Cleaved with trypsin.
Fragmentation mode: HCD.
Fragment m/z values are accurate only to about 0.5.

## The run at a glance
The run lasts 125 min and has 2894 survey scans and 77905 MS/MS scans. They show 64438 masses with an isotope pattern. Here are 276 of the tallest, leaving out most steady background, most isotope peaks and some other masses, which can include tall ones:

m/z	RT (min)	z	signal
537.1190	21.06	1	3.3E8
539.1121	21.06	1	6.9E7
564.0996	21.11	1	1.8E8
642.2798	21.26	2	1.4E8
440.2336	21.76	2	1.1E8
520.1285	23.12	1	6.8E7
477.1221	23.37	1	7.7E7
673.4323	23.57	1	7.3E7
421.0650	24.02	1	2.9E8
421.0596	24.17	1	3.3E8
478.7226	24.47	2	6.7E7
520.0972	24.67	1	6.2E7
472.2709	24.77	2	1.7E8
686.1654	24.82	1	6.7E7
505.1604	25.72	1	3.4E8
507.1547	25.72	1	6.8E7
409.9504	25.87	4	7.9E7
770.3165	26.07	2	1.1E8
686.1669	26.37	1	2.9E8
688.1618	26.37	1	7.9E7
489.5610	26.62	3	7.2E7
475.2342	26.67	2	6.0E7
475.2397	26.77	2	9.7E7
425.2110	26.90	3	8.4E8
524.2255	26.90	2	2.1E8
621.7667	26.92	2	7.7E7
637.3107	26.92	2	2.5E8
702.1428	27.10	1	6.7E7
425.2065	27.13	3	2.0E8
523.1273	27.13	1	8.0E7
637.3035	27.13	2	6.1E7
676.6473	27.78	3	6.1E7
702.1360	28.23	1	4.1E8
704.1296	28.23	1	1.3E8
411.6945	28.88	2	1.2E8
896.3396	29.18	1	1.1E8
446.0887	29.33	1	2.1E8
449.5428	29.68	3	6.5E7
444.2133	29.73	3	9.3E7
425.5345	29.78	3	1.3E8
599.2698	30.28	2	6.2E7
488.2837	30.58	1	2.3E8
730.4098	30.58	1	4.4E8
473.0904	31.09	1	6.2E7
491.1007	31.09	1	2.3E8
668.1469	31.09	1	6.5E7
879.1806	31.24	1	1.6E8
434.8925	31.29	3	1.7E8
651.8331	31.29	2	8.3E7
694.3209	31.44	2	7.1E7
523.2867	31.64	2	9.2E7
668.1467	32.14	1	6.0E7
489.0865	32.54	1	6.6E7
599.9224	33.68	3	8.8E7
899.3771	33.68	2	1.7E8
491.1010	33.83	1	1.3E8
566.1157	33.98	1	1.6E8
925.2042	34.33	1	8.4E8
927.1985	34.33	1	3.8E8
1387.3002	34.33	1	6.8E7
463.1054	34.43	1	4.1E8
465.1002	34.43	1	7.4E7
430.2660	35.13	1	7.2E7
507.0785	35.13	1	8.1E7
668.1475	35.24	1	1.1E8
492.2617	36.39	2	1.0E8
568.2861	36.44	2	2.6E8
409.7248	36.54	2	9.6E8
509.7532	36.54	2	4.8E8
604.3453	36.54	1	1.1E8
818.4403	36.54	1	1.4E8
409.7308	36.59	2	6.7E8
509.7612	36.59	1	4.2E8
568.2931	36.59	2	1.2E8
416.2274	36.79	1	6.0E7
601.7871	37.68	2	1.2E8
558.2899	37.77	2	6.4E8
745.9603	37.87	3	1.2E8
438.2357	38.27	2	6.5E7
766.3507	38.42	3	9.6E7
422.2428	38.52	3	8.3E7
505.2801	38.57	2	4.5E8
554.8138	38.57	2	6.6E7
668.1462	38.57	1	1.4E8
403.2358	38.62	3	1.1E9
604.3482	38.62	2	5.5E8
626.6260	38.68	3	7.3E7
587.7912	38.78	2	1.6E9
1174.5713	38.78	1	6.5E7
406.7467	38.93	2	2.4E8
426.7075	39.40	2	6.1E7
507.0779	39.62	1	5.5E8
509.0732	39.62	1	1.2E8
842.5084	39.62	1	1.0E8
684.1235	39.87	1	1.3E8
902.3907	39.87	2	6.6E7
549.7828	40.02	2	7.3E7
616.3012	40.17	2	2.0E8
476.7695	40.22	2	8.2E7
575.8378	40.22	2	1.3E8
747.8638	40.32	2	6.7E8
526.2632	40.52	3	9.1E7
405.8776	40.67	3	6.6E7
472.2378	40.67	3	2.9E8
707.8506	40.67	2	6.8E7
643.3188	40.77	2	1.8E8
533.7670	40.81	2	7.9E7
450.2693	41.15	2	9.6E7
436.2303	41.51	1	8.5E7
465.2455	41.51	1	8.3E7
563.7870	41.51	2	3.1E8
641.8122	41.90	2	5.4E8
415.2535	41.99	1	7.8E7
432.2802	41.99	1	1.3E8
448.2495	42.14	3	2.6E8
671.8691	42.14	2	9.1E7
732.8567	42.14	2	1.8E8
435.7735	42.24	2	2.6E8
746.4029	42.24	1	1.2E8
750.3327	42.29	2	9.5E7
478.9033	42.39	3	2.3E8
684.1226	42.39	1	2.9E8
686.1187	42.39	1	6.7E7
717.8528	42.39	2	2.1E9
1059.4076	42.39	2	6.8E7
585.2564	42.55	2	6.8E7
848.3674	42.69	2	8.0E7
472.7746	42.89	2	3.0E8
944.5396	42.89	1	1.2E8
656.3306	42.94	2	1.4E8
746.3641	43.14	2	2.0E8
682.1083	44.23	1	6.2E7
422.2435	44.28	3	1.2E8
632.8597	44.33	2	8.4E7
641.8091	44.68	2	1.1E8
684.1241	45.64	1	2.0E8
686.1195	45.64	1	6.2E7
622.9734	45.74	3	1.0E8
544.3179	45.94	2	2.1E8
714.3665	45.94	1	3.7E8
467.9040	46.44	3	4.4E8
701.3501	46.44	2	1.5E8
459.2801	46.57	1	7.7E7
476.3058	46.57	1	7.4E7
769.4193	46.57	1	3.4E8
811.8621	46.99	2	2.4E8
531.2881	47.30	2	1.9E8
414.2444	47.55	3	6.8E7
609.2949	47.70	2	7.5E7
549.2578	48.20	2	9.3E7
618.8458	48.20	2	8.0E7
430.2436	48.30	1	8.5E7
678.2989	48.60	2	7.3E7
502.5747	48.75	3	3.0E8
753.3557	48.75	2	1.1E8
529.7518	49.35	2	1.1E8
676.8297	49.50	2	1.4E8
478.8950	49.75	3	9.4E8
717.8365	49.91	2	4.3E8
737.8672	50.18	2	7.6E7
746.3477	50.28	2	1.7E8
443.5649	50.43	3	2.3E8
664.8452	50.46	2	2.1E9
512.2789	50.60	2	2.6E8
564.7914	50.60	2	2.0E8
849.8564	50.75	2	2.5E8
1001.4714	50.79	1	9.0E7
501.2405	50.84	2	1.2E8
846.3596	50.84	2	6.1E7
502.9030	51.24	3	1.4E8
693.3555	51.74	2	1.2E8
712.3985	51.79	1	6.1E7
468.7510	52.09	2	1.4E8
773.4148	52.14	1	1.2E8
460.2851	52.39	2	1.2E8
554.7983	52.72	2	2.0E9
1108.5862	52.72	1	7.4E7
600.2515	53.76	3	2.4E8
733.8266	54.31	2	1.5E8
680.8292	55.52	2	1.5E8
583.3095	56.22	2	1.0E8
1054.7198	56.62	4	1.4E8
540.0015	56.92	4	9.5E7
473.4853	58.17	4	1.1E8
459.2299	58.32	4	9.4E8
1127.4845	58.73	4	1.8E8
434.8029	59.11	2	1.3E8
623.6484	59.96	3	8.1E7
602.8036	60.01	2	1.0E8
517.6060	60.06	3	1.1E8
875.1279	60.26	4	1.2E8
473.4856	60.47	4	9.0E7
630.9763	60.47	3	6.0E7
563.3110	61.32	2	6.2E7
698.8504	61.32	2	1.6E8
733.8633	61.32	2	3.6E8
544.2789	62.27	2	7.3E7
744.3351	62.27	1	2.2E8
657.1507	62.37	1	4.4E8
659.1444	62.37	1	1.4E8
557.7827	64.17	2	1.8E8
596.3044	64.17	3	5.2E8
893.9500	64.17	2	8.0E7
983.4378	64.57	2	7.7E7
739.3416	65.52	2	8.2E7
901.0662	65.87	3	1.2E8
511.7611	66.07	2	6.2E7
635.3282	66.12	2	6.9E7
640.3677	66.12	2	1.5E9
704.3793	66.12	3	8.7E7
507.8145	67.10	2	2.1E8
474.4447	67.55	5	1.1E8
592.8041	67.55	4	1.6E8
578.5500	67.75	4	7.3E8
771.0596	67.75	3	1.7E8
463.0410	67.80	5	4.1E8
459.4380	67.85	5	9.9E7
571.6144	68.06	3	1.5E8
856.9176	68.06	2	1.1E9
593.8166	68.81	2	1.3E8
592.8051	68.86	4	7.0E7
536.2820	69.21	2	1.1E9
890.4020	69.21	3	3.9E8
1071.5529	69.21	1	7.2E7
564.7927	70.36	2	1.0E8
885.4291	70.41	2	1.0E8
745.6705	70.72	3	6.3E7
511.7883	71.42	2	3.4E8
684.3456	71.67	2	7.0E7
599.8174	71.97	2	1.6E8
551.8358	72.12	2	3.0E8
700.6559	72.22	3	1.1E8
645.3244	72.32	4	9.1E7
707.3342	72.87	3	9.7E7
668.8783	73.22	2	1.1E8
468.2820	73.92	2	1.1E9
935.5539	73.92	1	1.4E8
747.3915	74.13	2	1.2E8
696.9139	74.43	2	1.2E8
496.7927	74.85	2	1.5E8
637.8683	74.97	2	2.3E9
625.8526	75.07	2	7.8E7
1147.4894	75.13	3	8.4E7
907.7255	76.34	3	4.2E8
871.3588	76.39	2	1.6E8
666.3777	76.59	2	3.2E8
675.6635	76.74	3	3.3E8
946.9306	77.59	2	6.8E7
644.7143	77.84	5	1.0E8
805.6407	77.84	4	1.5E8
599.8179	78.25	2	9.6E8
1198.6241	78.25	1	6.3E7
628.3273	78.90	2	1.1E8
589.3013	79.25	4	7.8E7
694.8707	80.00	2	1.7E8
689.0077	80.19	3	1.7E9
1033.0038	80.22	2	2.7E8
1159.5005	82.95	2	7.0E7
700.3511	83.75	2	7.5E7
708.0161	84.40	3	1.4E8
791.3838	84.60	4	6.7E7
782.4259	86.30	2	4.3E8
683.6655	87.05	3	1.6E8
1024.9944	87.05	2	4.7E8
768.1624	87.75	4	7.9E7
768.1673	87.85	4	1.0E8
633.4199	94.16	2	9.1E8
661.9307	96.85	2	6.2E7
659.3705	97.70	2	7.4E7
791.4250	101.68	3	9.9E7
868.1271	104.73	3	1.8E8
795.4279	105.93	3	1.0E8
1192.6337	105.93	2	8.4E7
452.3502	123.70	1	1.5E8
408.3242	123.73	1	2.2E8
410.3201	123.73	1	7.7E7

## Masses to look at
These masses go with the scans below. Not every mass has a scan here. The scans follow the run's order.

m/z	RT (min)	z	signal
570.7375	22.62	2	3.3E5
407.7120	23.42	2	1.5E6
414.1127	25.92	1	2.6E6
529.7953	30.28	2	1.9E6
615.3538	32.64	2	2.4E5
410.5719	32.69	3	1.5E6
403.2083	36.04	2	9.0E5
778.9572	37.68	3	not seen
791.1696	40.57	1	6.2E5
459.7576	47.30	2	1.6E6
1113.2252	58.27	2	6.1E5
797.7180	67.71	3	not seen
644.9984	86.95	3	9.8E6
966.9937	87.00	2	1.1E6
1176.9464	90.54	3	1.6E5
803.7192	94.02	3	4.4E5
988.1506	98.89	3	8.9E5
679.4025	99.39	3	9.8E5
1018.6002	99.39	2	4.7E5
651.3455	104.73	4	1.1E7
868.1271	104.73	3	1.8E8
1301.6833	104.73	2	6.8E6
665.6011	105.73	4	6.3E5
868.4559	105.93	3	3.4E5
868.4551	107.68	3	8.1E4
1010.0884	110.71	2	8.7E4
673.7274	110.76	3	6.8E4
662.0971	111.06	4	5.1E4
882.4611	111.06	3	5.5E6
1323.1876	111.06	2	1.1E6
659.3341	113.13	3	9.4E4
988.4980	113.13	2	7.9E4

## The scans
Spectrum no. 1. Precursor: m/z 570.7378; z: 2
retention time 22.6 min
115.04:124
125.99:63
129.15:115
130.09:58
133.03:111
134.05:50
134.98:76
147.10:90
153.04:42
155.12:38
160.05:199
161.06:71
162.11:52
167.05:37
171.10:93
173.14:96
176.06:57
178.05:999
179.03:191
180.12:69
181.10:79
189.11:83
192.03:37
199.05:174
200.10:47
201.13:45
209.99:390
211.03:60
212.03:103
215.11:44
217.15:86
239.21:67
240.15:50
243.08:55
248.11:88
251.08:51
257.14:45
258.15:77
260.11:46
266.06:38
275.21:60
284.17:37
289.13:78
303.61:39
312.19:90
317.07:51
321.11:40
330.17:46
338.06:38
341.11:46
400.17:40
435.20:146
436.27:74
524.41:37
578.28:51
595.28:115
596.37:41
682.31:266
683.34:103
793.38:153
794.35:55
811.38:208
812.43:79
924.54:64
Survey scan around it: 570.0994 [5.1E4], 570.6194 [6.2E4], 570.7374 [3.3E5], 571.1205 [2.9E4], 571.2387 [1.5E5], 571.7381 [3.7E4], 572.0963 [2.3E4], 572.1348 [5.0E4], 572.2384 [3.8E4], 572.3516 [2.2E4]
Labelled peaks:
mz,ion
129.15,y1-H2O
147.10,y1
189.11,a2
199.05,b2-H2O
217.15,b2
257.14,y2-H2O
258.15,y2-NH3
275.21,y2
312.19,b3-H2O
330.17,b3
435.20,y3
578.28,y4-NH3
595.28,y4
596.37,y4 13C
682.31,y5
683.34,y5 13C
793.38,y6-H2O
811.38,y6
812.43,y6 13C
924.54,y7
Peptide: ESLESC[+57.0215]C[+57.0215]QK
Certainty: 99%
Competing matches: none in contention

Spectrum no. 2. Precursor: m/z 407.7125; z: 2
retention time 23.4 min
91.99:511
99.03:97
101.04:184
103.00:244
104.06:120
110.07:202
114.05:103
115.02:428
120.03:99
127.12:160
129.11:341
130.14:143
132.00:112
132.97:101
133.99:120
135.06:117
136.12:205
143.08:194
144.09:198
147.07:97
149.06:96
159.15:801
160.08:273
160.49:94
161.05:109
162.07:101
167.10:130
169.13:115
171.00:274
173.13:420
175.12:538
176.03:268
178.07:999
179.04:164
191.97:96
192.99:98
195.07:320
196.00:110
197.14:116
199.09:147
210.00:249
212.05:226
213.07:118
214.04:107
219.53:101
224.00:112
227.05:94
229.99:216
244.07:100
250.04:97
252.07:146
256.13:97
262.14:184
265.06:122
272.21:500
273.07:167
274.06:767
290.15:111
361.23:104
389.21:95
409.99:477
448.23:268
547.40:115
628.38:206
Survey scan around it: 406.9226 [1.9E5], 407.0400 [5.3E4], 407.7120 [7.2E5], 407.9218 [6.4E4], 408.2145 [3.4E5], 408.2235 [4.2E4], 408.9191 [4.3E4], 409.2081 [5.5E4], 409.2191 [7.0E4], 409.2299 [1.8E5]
Labelled peaks:
mz,ion
101.04,a1
110.07,imm H
175.12,y1
212.05,b2-H2O
229.99,b2
256.13,y2-H2O
274.06,y2
361.23,y3
448.23,y4
Peptide: QTHSSVR
Certainty: 75%
Competing matches: something else 25%

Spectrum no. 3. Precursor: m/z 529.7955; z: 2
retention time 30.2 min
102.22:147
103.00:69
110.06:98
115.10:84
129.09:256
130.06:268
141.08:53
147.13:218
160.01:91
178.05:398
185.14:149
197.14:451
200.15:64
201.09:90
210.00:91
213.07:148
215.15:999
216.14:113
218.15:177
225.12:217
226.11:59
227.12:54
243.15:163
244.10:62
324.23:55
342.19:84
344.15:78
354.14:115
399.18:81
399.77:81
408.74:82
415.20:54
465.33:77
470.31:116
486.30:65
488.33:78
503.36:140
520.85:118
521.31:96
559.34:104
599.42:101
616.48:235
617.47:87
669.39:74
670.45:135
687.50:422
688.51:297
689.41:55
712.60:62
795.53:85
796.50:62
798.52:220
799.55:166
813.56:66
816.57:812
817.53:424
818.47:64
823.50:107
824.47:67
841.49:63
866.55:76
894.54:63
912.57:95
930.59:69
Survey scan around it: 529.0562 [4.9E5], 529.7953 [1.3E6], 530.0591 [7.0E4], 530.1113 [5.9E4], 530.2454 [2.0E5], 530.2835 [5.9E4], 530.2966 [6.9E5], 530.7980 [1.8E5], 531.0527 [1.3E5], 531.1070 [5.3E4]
Labelled peaks:
mz,ion
102.22,a1
129.09,y1-H2O
147.13,y1
200.15,y2-H2O
215.15,a2
218.15,y2
225.12,b2-H2O
243.15,b2
354.14,b3-H2O
408.74,y7++
415.20,a4
465.33,y8++
486.30,y4-NH3
503.36,y4
520.85,p-H2O++
599.42,y5-NH3
616.48,y5
617.47,y5 13C
669.39,y6-H2O
670.45,y6-NH3
687.50,y6
712.60,b6
798.52,y7-H2O
813.56,a7
816.57,y7
817.53,y7 13C
823.50,b7-H2O
841.49,b7
894.54,b8-H2O
912.57,b8
Peptide: ELEALREAK
Certainty: 99%
Competing matches: none in contention

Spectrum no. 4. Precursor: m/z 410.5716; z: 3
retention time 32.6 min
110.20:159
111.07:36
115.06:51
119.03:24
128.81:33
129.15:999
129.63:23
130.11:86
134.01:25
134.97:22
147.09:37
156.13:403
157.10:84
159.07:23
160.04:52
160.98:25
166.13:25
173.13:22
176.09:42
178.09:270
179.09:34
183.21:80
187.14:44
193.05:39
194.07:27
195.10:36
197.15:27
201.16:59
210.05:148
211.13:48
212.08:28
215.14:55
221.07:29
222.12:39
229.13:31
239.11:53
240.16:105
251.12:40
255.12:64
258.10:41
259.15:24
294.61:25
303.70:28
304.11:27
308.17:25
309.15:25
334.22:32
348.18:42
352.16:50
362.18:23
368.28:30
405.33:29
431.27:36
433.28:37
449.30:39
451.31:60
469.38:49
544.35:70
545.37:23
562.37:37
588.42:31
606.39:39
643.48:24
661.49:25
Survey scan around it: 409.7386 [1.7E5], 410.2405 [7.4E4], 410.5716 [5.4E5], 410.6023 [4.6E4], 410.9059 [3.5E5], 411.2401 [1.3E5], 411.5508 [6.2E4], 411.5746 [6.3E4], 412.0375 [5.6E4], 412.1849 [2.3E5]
Labelled peaks:
mz,ion
110.20,imm H
129.15,a2
156.13,y1
255.12,y2
368.28,y3
469.38,y4
Peptide: GVEKPLHTLVH
Certainty: 98%
Competing matches: none in contention

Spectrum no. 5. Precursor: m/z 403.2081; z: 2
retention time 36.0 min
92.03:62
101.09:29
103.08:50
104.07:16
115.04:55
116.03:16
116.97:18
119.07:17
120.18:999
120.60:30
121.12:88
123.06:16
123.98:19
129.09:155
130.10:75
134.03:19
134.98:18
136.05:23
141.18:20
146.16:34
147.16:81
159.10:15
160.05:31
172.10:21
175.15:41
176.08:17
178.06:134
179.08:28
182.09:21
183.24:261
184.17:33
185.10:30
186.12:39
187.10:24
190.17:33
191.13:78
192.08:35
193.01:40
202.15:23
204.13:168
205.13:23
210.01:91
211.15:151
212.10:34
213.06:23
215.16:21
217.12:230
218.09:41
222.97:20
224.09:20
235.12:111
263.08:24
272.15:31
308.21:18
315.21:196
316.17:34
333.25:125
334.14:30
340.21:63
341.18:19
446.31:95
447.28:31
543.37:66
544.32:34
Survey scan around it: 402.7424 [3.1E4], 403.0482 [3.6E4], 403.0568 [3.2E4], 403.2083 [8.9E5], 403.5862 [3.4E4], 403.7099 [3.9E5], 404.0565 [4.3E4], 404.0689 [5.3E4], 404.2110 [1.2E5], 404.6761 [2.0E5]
Labelled peaks:
mz,ion
129.09,y1-H2O
147.16,y1
186.12,y2-H2O
204.13,y2
235.12,a2
263.08,b2
315.21,y3-H2O
333.25,y3
446.31,y4
447.28,y4 13C
543.37,y5
Peptide: FDPIEGK
Certainty: 80%
Competing matches: something else 20%

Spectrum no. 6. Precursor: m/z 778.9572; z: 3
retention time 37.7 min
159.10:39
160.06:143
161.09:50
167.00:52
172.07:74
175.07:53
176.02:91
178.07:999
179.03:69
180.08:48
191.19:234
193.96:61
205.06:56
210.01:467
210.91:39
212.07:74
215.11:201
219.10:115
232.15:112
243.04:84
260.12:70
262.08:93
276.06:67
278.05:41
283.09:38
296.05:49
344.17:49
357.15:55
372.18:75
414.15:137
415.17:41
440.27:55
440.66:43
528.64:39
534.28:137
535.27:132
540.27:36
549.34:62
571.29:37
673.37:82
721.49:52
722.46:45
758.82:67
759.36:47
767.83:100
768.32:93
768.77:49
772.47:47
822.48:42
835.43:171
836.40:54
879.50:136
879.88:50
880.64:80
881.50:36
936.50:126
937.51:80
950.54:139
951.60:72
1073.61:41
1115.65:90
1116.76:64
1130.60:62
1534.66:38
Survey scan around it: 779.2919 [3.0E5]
Labelled peaks:
mz,ion
175.07,y1
232.15,a2
260.12,b2
357.15,b3
414.15,b4
415.17,b4 13C
534.28,y4
758.82,y13-H2O++
767.83,y13++
835.43,y7
836.40,y7 13C
936.50,y8
937.51,y8 13C
1073.61,y9
1130.60,y10
1534.66,y13
Peptide: C[+57.0215]VN[-17.0265]GQC[+57.0215]VC[+57.0215]DEGHTGEDC[+57.0215]AQR
Certainty: 70%
Competing matches: something else 30%

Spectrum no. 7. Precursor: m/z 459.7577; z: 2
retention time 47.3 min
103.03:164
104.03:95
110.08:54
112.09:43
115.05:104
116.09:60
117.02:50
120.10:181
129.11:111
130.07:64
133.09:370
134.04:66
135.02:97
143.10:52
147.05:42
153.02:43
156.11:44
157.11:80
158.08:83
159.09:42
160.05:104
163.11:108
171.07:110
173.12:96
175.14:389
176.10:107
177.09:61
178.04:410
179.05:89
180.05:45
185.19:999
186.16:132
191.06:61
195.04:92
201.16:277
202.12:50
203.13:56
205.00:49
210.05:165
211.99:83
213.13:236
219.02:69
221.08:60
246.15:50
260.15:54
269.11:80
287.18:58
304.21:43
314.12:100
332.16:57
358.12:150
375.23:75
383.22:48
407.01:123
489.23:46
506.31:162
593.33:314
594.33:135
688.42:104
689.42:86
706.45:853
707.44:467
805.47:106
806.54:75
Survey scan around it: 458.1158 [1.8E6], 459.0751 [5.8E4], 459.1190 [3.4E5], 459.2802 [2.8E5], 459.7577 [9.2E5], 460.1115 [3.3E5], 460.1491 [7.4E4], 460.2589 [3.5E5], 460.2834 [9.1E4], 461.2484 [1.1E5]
Labelled peaks:
mz,ion
157.11,y1-H2O
158.08,y1-NH3
175.14,y1
185.19,a2
213.13,b2
287.18,y2-NH3
304.21,y2
358.12,y3-NH3
375.23,y3
489.23,y4-NH3
506.31,y4
593.33,y5
594.33,y5 13C
688.42,y6-H2O
706.45,y6
707.44,y6 13C
805.47,y7
Peptide: LVLSMAER
Certainty: 99%
Competing matches: none in contention

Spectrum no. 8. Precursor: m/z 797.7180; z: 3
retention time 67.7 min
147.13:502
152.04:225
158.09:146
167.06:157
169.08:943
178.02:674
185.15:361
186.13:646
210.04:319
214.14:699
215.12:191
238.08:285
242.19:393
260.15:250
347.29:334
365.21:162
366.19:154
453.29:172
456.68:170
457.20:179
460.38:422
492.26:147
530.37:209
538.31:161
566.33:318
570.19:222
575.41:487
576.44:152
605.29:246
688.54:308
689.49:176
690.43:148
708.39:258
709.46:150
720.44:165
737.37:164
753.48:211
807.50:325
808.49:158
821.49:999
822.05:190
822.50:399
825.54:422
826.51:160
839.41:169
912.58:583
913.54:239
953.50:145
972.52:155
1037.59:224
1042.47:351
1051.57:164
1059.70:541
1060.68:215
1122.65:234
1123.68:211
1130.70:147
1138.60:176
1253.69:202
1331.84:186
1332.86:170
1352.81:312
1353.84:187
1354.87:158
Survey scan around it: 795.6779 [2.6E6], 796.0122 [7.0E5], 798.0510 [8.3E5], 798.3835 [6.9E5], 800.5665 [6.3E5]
Labelled peaks:
mz,ion
147.13,y1
158.09,a2
169.08,b2-NH3
186.13,b2
242.19,y2-H2O
260.15,y2
347.29,y3
460.38,y4
530.37,y9++
575.41,y5
576.44,y5 13C
688.54,y6
689.49,y6 13C
807.50,y7-H2O
825.54,y7
826.51,y7 13C
912.58,y8
913.54,y8 13C
1042.47,b10-H2O
1059.70,y9
1060.68,y9 13C
1130.70,y10
1331.84,y12
1332.86,y12 13C
Peptide: GQPATMSC[+57.0215]NISNAFSHIN[+0.9840]ISLK
Certainty: 98%
Competing matches: none in contention

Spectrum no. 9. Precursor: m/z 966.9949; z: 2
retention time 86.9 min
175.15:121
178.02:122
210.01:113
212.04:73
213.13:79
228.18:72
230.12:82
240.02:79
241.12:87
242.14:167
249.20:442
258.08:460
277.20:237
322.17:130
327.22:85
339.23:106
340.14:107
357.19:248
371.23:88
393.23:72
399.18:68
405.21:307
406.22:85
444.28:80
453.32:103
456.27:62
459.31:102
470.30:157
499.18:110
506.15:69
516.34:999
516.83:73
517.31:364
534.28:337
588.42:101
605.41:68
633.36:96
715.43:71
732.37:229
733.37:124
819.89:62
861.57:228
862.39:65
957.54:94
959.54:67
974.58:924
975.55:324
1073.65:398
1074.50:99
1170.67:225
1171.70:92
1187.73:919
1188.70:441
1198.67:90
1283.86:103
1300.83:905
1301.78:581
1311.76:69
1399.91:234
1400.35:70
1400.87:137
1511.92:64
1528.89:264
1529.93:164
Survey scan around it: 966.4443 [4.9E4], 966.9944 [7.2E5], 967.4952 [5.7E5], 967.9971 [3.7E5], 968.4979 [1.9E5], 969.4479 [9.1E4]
Labelled peaks:
mz,ion
175.15,y1
249.20,a2
277.20,b2
322.17,y2
405.21,b3
406.22,b3 13C
459.31,y3
516.34,y4
534.28,b4
605.41,a5
633.36,b5
715.43,y6-NH3
732.37,y6
733.37,y6 13C
861.57,y7
862.39,y7 13C
957.54,y8-NH3
959.54,b8
974.58,y8
975.55,y8 13C
1073.65,y9
1074.50,y9 13C
1170.67,y10-NH3
1171.70,y10-NH3 13C
1187.73,y10
1188.70,y10 13C
1283.86,y11-NH3
1300.83,y11
1301.78,y11 13C
1399.91,y12
1511.92,y13-NH3
1528.89,y13
1529.93,y13 13C
Peptide: YLQEVINVLETDGHFR
Certainty: 99%
Competing matches: none in contention

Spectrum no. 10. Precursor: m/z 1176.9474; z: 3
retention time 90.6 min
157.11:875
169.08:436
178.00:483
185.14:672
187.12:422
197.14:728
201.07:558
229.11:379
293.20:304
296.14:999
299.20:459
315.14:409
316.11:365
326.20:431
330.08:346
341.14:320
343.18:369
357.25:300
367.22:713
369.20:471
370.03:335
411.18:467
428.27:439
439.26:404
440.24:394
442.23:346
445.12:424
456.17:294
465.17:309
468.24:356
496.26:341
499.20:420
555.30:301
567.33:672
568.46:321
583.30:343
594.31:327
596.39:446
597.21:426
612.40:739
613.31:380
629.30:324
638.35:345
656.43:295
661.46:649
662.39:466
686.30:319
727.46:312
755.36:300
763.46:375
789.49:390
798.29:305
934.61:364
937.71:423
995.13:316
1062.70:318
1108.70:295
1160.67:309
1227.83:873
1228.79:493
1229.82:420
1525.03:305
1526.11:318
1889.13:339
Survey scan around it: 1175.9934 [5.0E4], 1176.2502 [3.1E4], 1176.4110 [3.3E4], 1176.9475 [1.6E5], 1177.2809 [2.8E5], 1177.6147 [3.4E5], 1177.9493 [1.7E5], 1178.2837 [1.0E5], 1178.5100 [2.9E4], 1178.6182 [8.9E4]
Labelled peaks:
mz,ion
157.11,a2
185.14,b2
465.17,y4
629.30,b6
661.46,y6
789.49,y7
1227.83,y11
1228.79,y11 13C
1526.11,y14
1889.13,y17
Peptide: AISNNEADAVTLDGGLVYEAGLKPNNLKPVVAEF
Certainty: 60%
Competing matches: something else 40%

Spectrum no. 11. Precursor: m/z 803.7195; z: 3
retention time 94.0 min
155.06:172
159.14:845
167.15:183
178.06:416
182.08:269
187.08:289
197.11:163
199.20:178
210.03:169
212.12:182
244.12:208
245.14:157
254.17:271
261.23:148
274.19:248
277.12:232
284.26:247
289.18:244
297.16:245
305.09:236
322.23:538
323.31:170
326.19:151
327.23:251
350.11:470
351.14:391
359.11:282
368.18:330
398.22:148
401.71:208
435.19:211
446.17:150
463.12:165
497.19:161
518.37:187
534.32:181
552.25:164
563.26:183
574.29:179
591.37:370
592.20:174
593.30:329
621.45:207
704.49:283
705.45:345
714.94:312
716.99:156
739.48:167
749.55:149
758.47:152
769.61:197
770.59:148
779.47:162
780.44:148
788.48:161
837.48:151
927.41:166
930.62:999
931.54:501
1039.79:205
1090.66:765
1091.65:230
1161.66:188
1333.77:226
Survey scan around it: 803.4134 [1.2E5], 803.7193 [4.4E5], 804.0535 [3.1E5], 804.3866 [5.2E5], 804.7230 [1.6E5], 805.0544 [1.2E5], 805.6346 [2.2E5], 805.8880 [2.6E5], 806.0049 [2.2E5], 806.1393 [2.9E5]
Labelled peaks:
mz,ion
159.14,imm W
182.08,y1
322.23,a2
350.11,b2
435.19,y4 or a3
463.12,b3
534.32,b4
574.29,y5-NH3 or b5-NH3
591.37,y5 or b5
704.49,b6
705.45,y6
930.62,y9
931.54,y9 13C
1090.66,y10
1091.65,y10 13C
1161.66,y11
1333.77,y13
Peptide: WYLAGIVSWGDAC[+57.0215]GAPNRPGVY
Certainty: 99%
Competing matches: none in contention

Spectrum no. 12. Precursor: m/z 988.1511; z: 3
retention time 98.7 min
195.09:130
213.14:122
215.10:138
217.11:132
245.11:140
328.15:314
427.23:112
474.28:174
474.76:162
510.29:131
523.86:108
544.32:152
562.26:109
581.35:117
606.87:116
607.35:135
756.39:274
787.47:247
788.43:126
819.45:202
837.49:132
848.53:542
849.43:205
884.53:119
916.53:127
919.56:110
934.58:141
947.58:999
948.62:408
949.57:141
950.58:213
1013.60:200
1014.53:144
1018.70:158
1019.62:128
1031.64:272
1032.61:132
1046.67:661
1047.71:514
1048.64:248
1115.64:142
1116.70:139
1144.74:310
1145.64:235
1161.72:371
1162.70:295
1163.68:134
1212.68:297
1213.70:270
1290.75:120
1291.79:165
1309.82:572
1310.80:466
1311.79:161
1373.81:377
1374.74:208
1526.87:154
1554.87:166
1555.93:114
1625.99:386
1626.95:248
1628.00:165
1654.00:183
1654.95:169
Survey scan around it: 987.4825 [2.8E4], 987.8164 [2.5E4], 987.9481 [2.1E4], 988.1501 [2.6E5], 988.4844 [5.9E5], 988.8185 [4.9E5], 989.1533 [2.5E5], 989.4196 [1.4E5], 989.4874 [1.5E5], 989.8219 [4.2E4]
Labelled peaks:
mz,ion
474.28,b8++
523.86,b9++
544.32,b4-NH3
581.35,b10++
606.87,y10++
848.53,b7
849.43,b7 13C
919.56,a8
947.58,b8
948.62,b8 13C
1018.70,y8 or a9
1046.67,b9 or b18++
1115.64,y9
1144.74,b10-NH3
1145.64,b10-NH3 13C
1161.72,b10
1162.70,b10 13C
1212.68,y10
1213.70,y10 13C
1290.75,b11
1291.79,y11-H2O
1309.82,y11
1310.80,y11 13C
1554.87,b13
1555.93,b13 13C
1654.00,b14
1654.95,b14 13C
Peptide: RPC[+57.0215]FSSLVVDETYVPPPFSDDKFIF
Certainty: 90%
Competing matches: none in contention

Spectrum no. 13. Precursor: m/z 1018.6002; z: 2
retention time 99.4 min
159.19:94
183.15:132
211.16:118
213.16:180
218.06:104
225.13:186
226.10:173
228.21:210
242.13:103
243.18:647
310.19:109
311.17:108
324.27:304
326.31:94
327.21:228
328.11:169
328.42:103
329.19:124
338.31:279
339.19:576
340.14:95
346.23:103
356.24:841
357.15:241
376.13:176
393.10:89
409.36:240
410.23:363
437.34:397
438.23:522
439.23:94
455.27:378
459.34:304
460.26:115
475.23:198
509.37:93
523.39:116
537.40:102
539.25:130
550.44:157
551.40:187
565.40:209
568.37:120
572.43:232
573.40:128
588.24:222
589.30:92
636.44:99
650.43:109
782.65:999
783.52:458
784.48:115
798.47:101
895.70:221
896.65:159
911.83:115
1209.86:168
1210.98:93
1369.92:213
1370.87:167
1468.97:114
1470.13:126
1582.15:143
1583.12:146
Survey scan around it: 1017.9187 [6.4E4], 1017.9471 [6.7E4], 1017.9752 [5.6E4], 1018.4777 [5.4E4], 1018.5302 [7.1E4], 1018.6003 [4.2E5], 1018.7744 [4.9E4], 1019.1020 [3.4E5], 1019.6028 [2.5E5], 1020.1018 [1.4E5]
Labelled peaks:
mz,ion
218.06,y2
225.13,b2-H2O
243.18,b2
338.31,b3-H2O
339.19,b3-NH3
346.23,y3
356.24,b3
357.15,b3 13C
437.34,b4-H2O
438.23,b4-NH3
439.23,b4-NH3 13C
455.27,b4
459.34,y4
460.26,y4 13C
550.44,b5-H2O
551.40,b5-NH3
568.37,b5
572.43,y5
650.43,b6-NH3
782.65,y7
783.52,y7 13C
895.70,y8
896.65,y8 13C
1209.86,y11
1210.98,y11 13C
1369.92,y12
1370.87,y12 13C
1468.97,y13
1470.13,y13 13C
Peptide: QNLVLVC[+57.0215]SQVLPLLLQAK
Certainty: 99%
Competing matches: none in contention

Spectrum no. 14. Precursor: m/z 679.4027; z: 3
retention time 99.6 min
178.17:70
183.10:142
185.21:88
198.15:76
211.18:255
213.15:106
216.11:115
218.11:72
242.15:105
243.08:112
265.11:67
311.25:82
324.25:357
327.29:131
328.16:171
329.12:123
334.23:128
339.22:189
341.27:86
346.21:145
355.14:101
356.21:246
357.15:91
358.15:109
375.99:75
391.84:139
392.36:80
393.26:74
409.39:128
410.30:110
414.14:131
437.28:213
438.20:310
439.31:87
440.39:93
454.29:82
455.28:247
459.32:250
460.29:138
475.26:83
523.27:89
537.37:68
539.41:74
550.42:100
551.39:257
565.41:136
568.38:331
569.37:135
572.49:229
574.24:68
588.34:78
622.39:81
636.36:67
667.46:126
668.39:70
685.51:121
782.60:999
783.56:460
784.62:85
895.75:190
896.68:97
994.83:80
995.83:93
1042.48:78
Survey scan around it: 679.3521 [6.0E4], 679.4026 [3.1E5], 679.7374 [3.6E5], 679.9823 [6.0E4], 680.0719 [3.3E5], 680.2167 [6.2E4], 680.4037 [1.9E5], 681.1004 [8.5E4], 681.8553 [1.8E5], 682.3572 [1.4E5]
Same neutral mass as scan 13, at another charge and at about the same time. Shared peaks include scan 13's b4, b5, y2, y3, y4, y5, y7 and y8.
Labelled peaks:
mz,ion
218.11,y2
243.08,b2
328.16,a3 or y3-H2O
339.22,b3-NH3
346.21,y3
356.21,b3
391.84,y7++
437.28,b4-H2O
438.20,b4-NH3
439.31,b4-NH3 13C
455.28,b4
459.32,y4
550.42,b5-H2O
568.38,b5
569.37,b5 13C
572.49,y5
685.51,y6
782.60,y7
783.56,y7 13C
895.75,y8
896.68,y8 13C
994.83,y9
1042.48,b9
Peptide: QNLVLVC[+57.0215]SQVLPLLLQAK
Certainty: 99%
Competing matches: none in contention

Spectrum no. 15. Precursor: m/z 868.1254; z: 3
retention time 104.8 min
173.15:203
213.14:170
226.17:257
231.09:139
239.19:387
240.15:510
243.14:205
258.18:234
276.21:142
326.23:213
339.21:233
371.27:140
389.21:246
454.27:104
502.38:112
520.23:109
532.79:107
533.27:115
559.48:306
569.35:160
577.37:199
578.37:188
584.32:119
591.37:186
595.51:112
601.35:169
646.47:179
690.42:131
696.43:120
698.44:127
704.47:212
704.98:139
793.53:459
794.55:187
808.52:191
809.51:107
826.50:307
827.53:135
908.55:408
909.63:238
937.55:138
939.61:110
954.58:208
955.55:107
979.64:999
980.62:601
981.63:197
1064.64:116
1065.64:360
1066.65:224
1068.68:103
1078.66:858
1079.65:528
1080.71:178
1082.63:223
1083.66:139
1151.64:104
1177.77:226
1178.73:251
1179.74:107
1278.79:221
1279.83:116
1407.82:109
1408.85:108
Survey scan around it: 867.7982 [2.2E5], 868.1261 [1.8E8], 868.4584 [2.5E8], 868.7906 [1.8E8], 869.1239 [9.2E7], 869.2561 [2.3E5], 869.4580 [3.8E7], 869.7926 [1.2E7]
Labelled peaks:
mz,ion
239.19,b2-H2O
240.15,b2-NH3
258.18,y2-H2O
276.21,y2
326.23,a3
371.27,y3-H2O
389.21,y3
502.38,y4
559.48,y5
577.37,b5-H2O
595.51,b5
646.47,y6
696.43,b6
704.47,y13++ or b12-H2O++
793.53,y7
794.55,y7 13C
808.52,b7-NH3
809.51,b7-NH3 13C
908.55,y8
909.63,y8 13C
937.55,b8-NH3
954.58,b8
955.55,b8 13C
979.64,y9
980.62,y9 13C
1064.64,b9-H2O
1065.64,b9-NH3
1066.65,b9-NH3 13C
1078.66,y10
1079.65,y10 13C
1082.63,b9
1083.66,b9 13C
1177.77,y11
1178.73,b10-NH3
1179.74,b10-NH3 13C
1278.79,y12
1279.83,y12 13C
1407.82,y13
1408.85,y13 13C
Peptide: QKPQITEEQLETVVADFSGLLEK
Certainty: 99%
Competing matches: none in contention

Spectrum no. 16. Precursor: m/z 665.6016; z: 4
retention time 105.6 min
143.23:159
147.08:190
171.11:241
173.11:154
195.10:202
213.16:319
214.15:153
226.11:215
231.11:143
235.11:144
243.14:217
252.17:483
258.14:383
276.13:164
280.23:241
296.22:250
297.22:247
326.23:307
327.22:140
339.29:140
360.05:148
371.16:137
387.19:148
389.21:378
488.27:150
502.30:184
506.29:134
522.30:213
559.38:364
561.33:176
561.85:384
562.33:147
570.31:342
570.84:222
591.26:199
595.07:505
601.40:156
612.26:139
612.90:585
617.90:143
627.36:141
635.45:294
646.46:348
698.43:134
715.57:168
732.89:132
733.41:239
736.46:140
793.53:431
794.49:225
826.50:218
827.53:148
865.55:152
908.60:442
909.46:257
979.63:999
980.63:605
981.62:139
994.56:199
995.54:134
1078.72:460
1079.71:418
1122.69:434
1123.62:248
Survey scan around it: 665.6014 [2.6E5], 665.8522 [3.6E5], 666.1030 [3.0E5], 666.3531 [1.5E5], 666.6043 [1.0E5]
Labelled peaks:
mz,ion
147.08,y1
276.13,y2
280.23,y5++
296.22,b2-H2O
389.21,y3
502.30,y4
506.29,b8++
522.30,b4-NH3
559.38,y5
570.31,b9++
635.45,b5-NH3
646.46,y6
736.46,b6-NH3
793.53,y7
794.49,y7 13C
865.55,b7-NH3
908.60,y8
909.46,y8 13C
979.63,y9
980.63,y9 13C
994.56,b8-NH3
995.54,b8-NH3 13C
1078.72,y10
Peptide: [+57.0215]-QKPQITEEQLETVVADFSGLLEK
Certainty: 40%
Competing matches: QK[+57.0215]PQITEEQLETVVADFSGLLEK 30%; something else 30%
The fragments leave the site open.

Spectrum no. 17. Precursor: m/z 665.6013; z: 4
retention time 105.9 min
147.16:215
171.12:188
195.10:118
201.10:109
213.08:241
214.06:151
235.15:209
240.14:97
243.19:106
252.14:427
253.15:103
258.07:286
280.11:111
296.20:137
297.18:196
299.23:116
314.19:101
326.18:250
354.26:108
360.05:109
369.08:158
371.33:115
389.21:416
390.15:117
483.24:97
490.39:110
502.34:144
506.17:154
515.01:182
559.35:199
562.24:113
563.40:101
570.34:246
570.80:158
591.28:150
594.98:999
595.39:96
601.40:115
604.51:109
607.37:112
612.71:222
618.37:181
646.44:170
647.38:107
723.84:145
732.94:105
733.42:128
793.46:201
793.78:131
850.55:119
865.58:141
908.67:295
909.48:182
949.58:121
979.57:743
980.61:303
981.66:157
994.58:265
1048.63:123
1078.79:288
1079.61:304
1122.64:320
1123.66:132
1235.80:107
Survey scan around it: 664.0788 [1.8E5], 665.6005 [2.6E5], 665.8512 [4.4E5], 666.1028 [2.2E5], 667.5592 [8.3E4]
Labelled peaks:
mz,ion
147.16,y1
252.14,y4++
296.20,b2-H2O
297.18,b2-NH3
314.19,b2
389.21,y3
390.15,y3 13C
490.39,y9++
502.34,y4
559.35,y5
570.34,b9++
646.44,y6
732.94,b12-H2O++
793.46,y7
979.57,y9
980.61,y9 13C
1079.61,b19++
1122.64,b9-NH3
1123.66,b9-NH3 13C
Peptide: [+57.0215]-QKPQITEEQLETVVADFSGLLEK
Certainty: 40%
Competing matches: QKPQITE[+57.0215]EQLETVVADFSGLLEK 15%; QK[+57.0215]PQITEEQLETVVADFSGLLEK 10%; QKPQITEE[+57.0215]QLETVVADFSGLLEK 5%; something else 30%
The fragments leave the site open.

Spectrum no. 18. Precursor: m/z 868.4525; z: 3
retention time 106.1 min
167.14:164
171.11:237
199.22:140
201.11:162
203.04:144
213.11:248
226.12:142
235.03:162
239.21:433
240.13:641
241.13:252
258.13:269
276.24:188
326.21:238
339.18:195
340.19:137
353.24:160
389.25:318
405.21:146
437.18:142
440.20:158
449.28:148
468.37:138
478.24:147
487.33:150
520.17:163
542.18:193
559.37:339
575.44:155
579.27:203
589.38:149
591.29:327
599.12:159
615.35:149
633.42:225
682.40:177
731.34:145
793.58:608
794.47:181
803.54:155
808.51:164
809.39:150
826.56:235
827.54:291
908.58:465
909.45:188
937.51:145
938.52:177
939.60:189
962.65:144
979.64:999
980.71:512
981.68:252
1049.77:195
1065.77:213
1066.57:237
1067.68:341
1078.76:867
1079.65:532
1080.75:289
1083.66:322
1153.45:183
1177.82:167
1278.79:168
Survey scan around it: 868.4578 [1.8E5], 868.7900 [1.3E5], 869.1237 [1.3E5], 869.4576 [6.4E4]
Compared with scan 15, the neutral mass is about 0.98 Da heavier. Shared peaks include scan 15's y3, y5, y7, y8, y9, y10, y11 and y12.
Labelled peaks:
mz,ion
239.21,b2-H2O
276.24,y2
389.25,y3
559.37,y5
589.38,y11++
599.12,b10++
793.58,y7
794.47,y7 13C
808.51,b7-H2O
826.56,b7
908.58,y8
909.45,y8 13C
937.51,b8-H2O
938.52,b8-NH3
979.64,y9
980.71,y9 13C
1066.57,b9-NH3
1078.76,y10
1079.65,y10 13C
1083.66,b9
1177.82,y11
1278.79,y12
Peptide: QKPQ[+0.9840]ITEEQLETVVADFSGLLEK
Certainty: 75%
Competing matches: Q[+0.9840]KPQITEEQLETVVADFSGLLEK 15%
The fragments leave the site open.

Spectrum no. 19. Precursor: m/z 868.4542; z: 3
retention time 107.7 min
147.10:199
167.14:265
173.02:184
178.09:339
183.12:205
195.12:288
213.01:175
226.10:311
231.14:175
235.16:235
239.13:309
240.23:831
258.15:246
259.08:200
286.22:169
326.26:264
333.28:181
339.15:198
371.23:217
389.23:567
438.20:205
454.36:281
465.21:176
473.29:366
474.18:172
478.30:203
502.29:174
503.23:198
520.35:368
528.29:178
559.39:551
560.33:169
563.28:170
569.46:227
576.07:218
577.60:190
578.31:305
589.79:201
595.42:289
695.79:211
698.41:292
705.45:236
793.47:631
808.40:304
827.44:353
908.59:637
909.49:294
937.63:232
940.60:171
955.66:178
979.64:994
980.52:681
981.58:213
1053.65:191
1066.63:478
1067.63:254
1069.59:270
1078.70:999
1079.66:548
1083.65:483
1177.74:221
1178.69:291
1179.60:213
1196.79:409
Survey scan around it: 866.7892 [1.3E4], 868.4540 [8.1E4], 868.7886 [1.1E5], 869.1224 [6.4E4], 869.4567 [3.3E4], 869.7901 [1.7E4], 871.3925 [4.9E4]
Labelled peaks:
mz,ion
147.10,y1
240.23,b2-NH3
326.26,a3
389.23,y3
454.36,a4
502.29,y4
559.39,y5
560.33,y5 13C
595.42,b5
793.47,y7
908.59,y8
909.49,y8 13C
937.63,b8-NH3
979.64,y9
980.52,y9 13C
1066.63,b9-NH3
1067.63,b9-NH3 13C
1078.70,y10
1079.66,y10 13C
1083.65,b9
1177.74,y11
1178.69,b10-H2O
1179.60,b10-H2O 13C
1196.79,b10
Peptide: QKPQITEEQ[+0.9840]LETVVADFSGLLEK
Certainty: 40%
Competing matches: QKPQ[+0.9840]ITEEQLETVVADFSGLLEK 25%; Q[+0.9840]KPQITEEQLETVVADFSGLLEK 20%
The fragments leave the site open.

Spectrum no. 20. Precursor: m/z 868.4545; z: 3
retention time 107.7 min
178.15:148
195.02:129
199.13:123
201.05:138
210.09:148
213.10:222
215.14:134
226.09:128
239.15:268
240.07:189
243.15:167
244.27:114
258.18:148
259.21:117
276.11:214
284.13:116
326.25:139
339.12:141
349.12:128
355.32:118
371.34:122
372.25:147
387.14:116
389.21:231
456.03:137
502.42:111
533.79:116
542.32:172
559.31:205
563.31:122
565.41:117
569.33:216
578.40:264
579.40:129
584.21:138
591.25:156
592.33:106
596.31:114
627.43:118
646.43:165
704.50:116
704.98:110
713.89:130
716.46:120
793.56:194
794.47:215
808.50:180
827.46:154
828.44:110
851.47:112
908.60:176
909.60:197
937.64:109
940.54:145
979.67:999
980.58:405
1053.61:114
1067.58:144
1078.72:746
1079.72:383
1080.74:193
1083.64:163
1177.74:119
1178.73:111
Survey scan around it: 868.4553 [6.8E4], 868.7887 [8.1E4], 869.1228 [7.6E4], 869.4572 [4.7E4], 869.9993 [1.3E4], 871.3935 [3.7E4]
Compared with scan 15, this peptide measures about 0.99 Da heavier. Shared peaks include scan 15's y3, y4, y5, y6, y7, y8, y10 and y11.
Labelled peaks:
mz,ion
258.18,b2 or y2-H2O
276.11,y2
355.32,b3
371.34,y3-H2O
389.21,y3
502.42,y4
542.32,b9++ or y5-NH3
559.31,y5
578.40,b5-H2O
646.43,y6
704.50,y13++
713.89,b12++
793.56,y7
808.50,b7-H2O
908.60,y8
979.67,y9 or b17++
1078.72,y10
1079.72,y10 13C
1083.64,b9
1177.74,y11
Peptide: Q[+0.9840]KPQITEEQLETVVADFSGLLEK
Certainty: 55%
Competing matches: QKPQ[+0.9840]ITEEQLETVVADFSGLLEK 35%
The fragments leave the site open.

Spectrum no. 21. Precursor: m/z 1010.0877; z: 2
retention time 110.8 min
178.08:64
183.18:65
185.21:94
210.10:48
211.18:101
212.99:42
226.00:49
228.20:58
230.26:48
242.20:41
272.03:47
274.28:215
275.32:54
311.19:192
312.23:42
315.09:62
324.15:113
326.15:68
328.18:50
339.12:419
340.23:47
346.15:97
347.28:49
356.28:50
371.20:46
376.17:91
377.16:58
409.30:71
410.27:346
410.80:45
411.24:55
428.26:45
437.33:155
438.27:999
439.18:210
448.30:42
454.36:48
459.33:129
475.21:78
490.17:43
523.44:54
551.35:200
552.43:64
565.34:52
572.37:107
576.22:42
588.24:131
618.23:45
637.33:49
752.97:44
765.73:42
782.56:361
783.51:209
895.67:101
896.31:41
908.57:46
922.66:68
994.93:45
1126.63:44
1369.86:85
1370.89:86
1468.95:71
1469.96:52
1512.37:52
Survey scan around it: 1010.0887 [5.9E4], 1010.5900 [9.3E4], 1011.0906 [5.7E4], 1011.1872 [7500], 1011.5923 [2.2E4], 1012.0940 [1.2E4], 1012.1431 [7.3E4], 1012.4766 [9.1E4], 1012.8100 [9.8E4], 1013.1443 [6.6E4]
Compared with scan 13, this peptide measures about 17.02 Da lighter. Recurring here: scan 13's y3, y4, y5, y7, y8, y12 and y13. Moved by the same mass: scan 13's b2 to 226.00, b3 to 339.12, b4 to 438.27, b5 to 551.35.
Labelled peaks:
mz,ion
226.00,b2
311.19,a3
328.18,y3-H2O
339.12,b3
346.15,y3
410.27,a4
438.27,b4
439.18,b4 13C
459.33,y4
523.44,a5
551.35,b5
552.43,b5 13C
572.37,y5
782.56,y7
783.51,y7 13C
895.67,y8
1369.86,y12
1370.89,y12 13C
1468.95,y13
1469.96,y13 13C
Peptide: [-17.0265]-QNLVLVC[+57.0215]SQVLPLLLQAK
Certainty: 99%
Competing matches: none in contention

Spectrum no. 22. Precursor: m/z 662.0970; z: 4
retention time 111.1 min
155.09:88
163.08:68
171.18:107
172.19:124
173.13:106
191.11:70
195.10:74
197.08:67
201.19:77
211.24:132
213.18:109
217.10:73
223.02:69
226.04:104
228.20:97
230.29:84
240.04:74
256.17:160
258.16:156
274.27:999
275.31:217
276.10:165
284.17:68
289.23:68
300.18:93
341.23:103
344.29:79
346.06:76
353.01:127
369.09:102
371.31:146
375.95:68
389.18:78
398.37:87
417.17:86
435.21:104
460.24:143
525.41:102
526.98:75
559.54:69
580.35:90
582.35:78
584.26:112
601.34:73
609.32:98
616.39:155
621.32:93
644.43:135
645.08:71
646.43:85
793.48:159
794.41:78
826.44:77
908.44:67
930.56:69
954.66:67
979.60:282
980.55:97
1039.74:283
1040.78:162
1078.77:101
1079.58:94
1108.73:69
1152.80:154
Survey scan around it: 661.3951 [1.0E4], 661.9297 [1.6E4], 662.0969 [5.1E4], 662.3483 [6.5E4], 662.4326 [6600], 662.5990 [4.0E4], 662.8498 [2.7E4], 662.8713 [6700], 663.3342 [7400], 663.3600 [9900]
Against scan 15, the neutral mass is about 43.00 Da heavier. Recurring here: that scan's y3, y5, y6, y7, y8, y9 and y10.
Labelled peaks:
mz,ion
172.19,b1
195.10,y3++
258.16,y2-H2O
300.18,b2
371.31,y3-H2O
389.18,y3
525.41,b4
559.54,y5
621.32,b5-NH3
646.43,y6
793.48,y7
794.41,y7 13C
908.44,y8
979.60,y9
1078.77,y10
Peptide: [+43.0058]-QKPQITEEQLETVVADFSGLLEK
Certainty: 90%
Competing matches: none in contention

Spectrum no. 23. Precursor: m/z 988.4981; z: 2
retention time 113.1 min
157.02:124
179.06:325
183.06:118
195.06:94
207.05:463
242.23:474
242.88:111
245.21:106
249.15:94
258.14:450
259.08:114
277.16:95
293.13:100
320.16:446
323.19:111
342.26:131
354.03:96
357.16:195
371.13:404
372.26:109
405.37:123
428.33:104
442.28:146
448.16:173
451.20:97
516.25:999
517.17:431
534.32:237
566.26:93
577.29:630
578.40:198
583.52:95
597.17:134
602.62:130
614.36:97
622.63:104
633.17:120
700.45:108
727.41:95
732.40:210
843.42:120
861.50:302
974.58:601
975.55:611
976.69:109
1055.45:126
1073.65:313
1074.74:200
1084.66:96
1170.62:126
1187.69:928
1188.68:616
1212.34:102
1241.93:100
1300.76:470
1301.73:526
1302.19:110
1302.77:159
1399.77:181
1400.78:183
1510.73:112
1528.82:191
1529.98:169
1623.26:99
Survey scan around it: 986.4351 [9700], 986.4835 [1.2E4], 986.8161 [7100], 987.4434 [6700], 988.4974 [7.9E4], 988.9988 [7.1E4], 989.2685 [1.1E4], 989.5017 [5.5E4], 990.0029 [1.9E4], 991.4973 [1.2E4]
Relative to scan 9, the neutral mass is about 43.01 Da heavier. Shared peaks include scan 9's y6, y7, y8, y9, y10, y11, y12 and y13. Shifted by that mass: that scan's b2 to 320.16, b3 to 448.16, b4 to 577.29.
Labelled peaks:
mz,ion
157.02,y1-H2O
179.06,a1
207.05,b1
320.16,b2
442.28,y3-NH3
448.16,b3
516.25,y4
517.17,y4 13C
577.29,b4
578.40,b4 13C
614.36,y5-NH3
700.45,y12++
732.40,y6
843.42,y7-H2O
861.50,y7
974.58,y8
1073.65,y9
1074.74,y9 13C
1170.62,y10-NH3
1187.69,y10
1188.68,y10 13C
1300.76,y11
1399.77,y12
1400.78,y12 13C
1510.73,y13-H2O
1528.82,y13
1529.98,y13 13C
Peptide: [+43.0058]-YLQEVINVLETDGHFR
Certainty: 90%
Competing matches: none in contention

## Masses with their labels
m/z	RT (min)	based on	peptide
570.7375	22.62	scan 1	ESLESC[+57.0215]C[+57.0215]QK
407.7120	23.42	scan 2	QTHSSVR (uncertain)
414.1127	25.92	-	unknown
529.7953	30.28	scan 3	ELEALREAK
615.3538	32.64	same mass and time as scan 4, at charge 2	GVEKPLHTLVH
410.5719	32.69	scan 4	GVEKPLHTLVH
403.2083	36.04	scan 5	FDPIEGK (uncertain)
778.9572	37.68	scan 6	C[+57.0215]VN[-17.0265]GQC[+57.0215]VC[+57.0215]DEGHTGEDC[+57.0215]AQR (uncertain)
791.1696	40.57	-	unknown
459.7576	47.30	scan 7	LVLSMAER
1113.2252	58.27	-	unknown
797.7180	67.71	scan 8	GQPATMSC[+57.0215]NISNAFSHIN[+0.9840]ISLK
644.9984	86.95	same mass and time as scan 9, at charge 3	YLQEVINVLETDGHFR
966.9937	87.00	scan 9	YLQEVINVLETDGHFR
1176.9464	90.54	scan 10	AISNNEADAVTLDGGLVYEAGLKPNNLKPVVAEF (uncertain)
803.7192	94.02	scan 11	WYLAGIVSWGDAC[+57.0215]GAPNRPGVY
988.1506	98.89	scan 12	RPC[+57.0215]FSSLVVDETYVPPPFSDDKFIF
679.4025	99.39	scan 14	QNLVLVC[+57.0215]SQVLPLLLQAK
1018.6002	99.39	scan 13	QNLVLVC[+57.0215]SQVLPLLLQAK
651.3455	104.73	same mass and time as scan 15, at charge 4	QKPQITEEQLETVVADFSGLLEK
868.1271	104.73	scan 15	QKPQITEEQLETVVADFSGLLEK
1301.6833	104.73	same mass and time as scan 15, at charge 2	QKPQITEEQLETVVADFSGLLEK
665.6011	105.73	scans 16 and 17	[+57.0215]-QKPQITEEQLETVVADFSGLLEK (only a guess)
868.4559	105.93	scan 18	QKPQ[+0.9840]ITEEQLETVVADFSGLLEK (site uncertain)
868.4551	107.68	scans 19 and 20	Q[+0.9840]KPQITEEQLETVVADFSGLLEK (site uncertain)
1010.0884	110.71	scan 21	[-17.0265]-QNLVLVC[+57.0215]SQVLPLLLQAK
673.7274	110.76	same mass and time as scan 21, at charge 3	[-17.0265]-QNLVLVC[+57.0215]SQVLPLLLQAK
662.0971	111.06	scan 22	[+43.0058]-QKPQITEEQLETVVADFSGLLEK
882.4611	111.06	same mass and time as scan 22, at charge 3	[+43.0058]-QKPQITEEQLETVVADFSGLLEK
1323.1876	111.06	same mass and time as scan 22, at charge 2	[+43.0058]-QKPQITEEQLETVVADFSGLLEK
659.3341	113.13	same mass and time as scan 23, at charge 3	[+43.0058]-YLQEVINVLETDGHFR
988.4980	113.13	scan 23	[+43.0058]-YLQEVINVLETDGHFR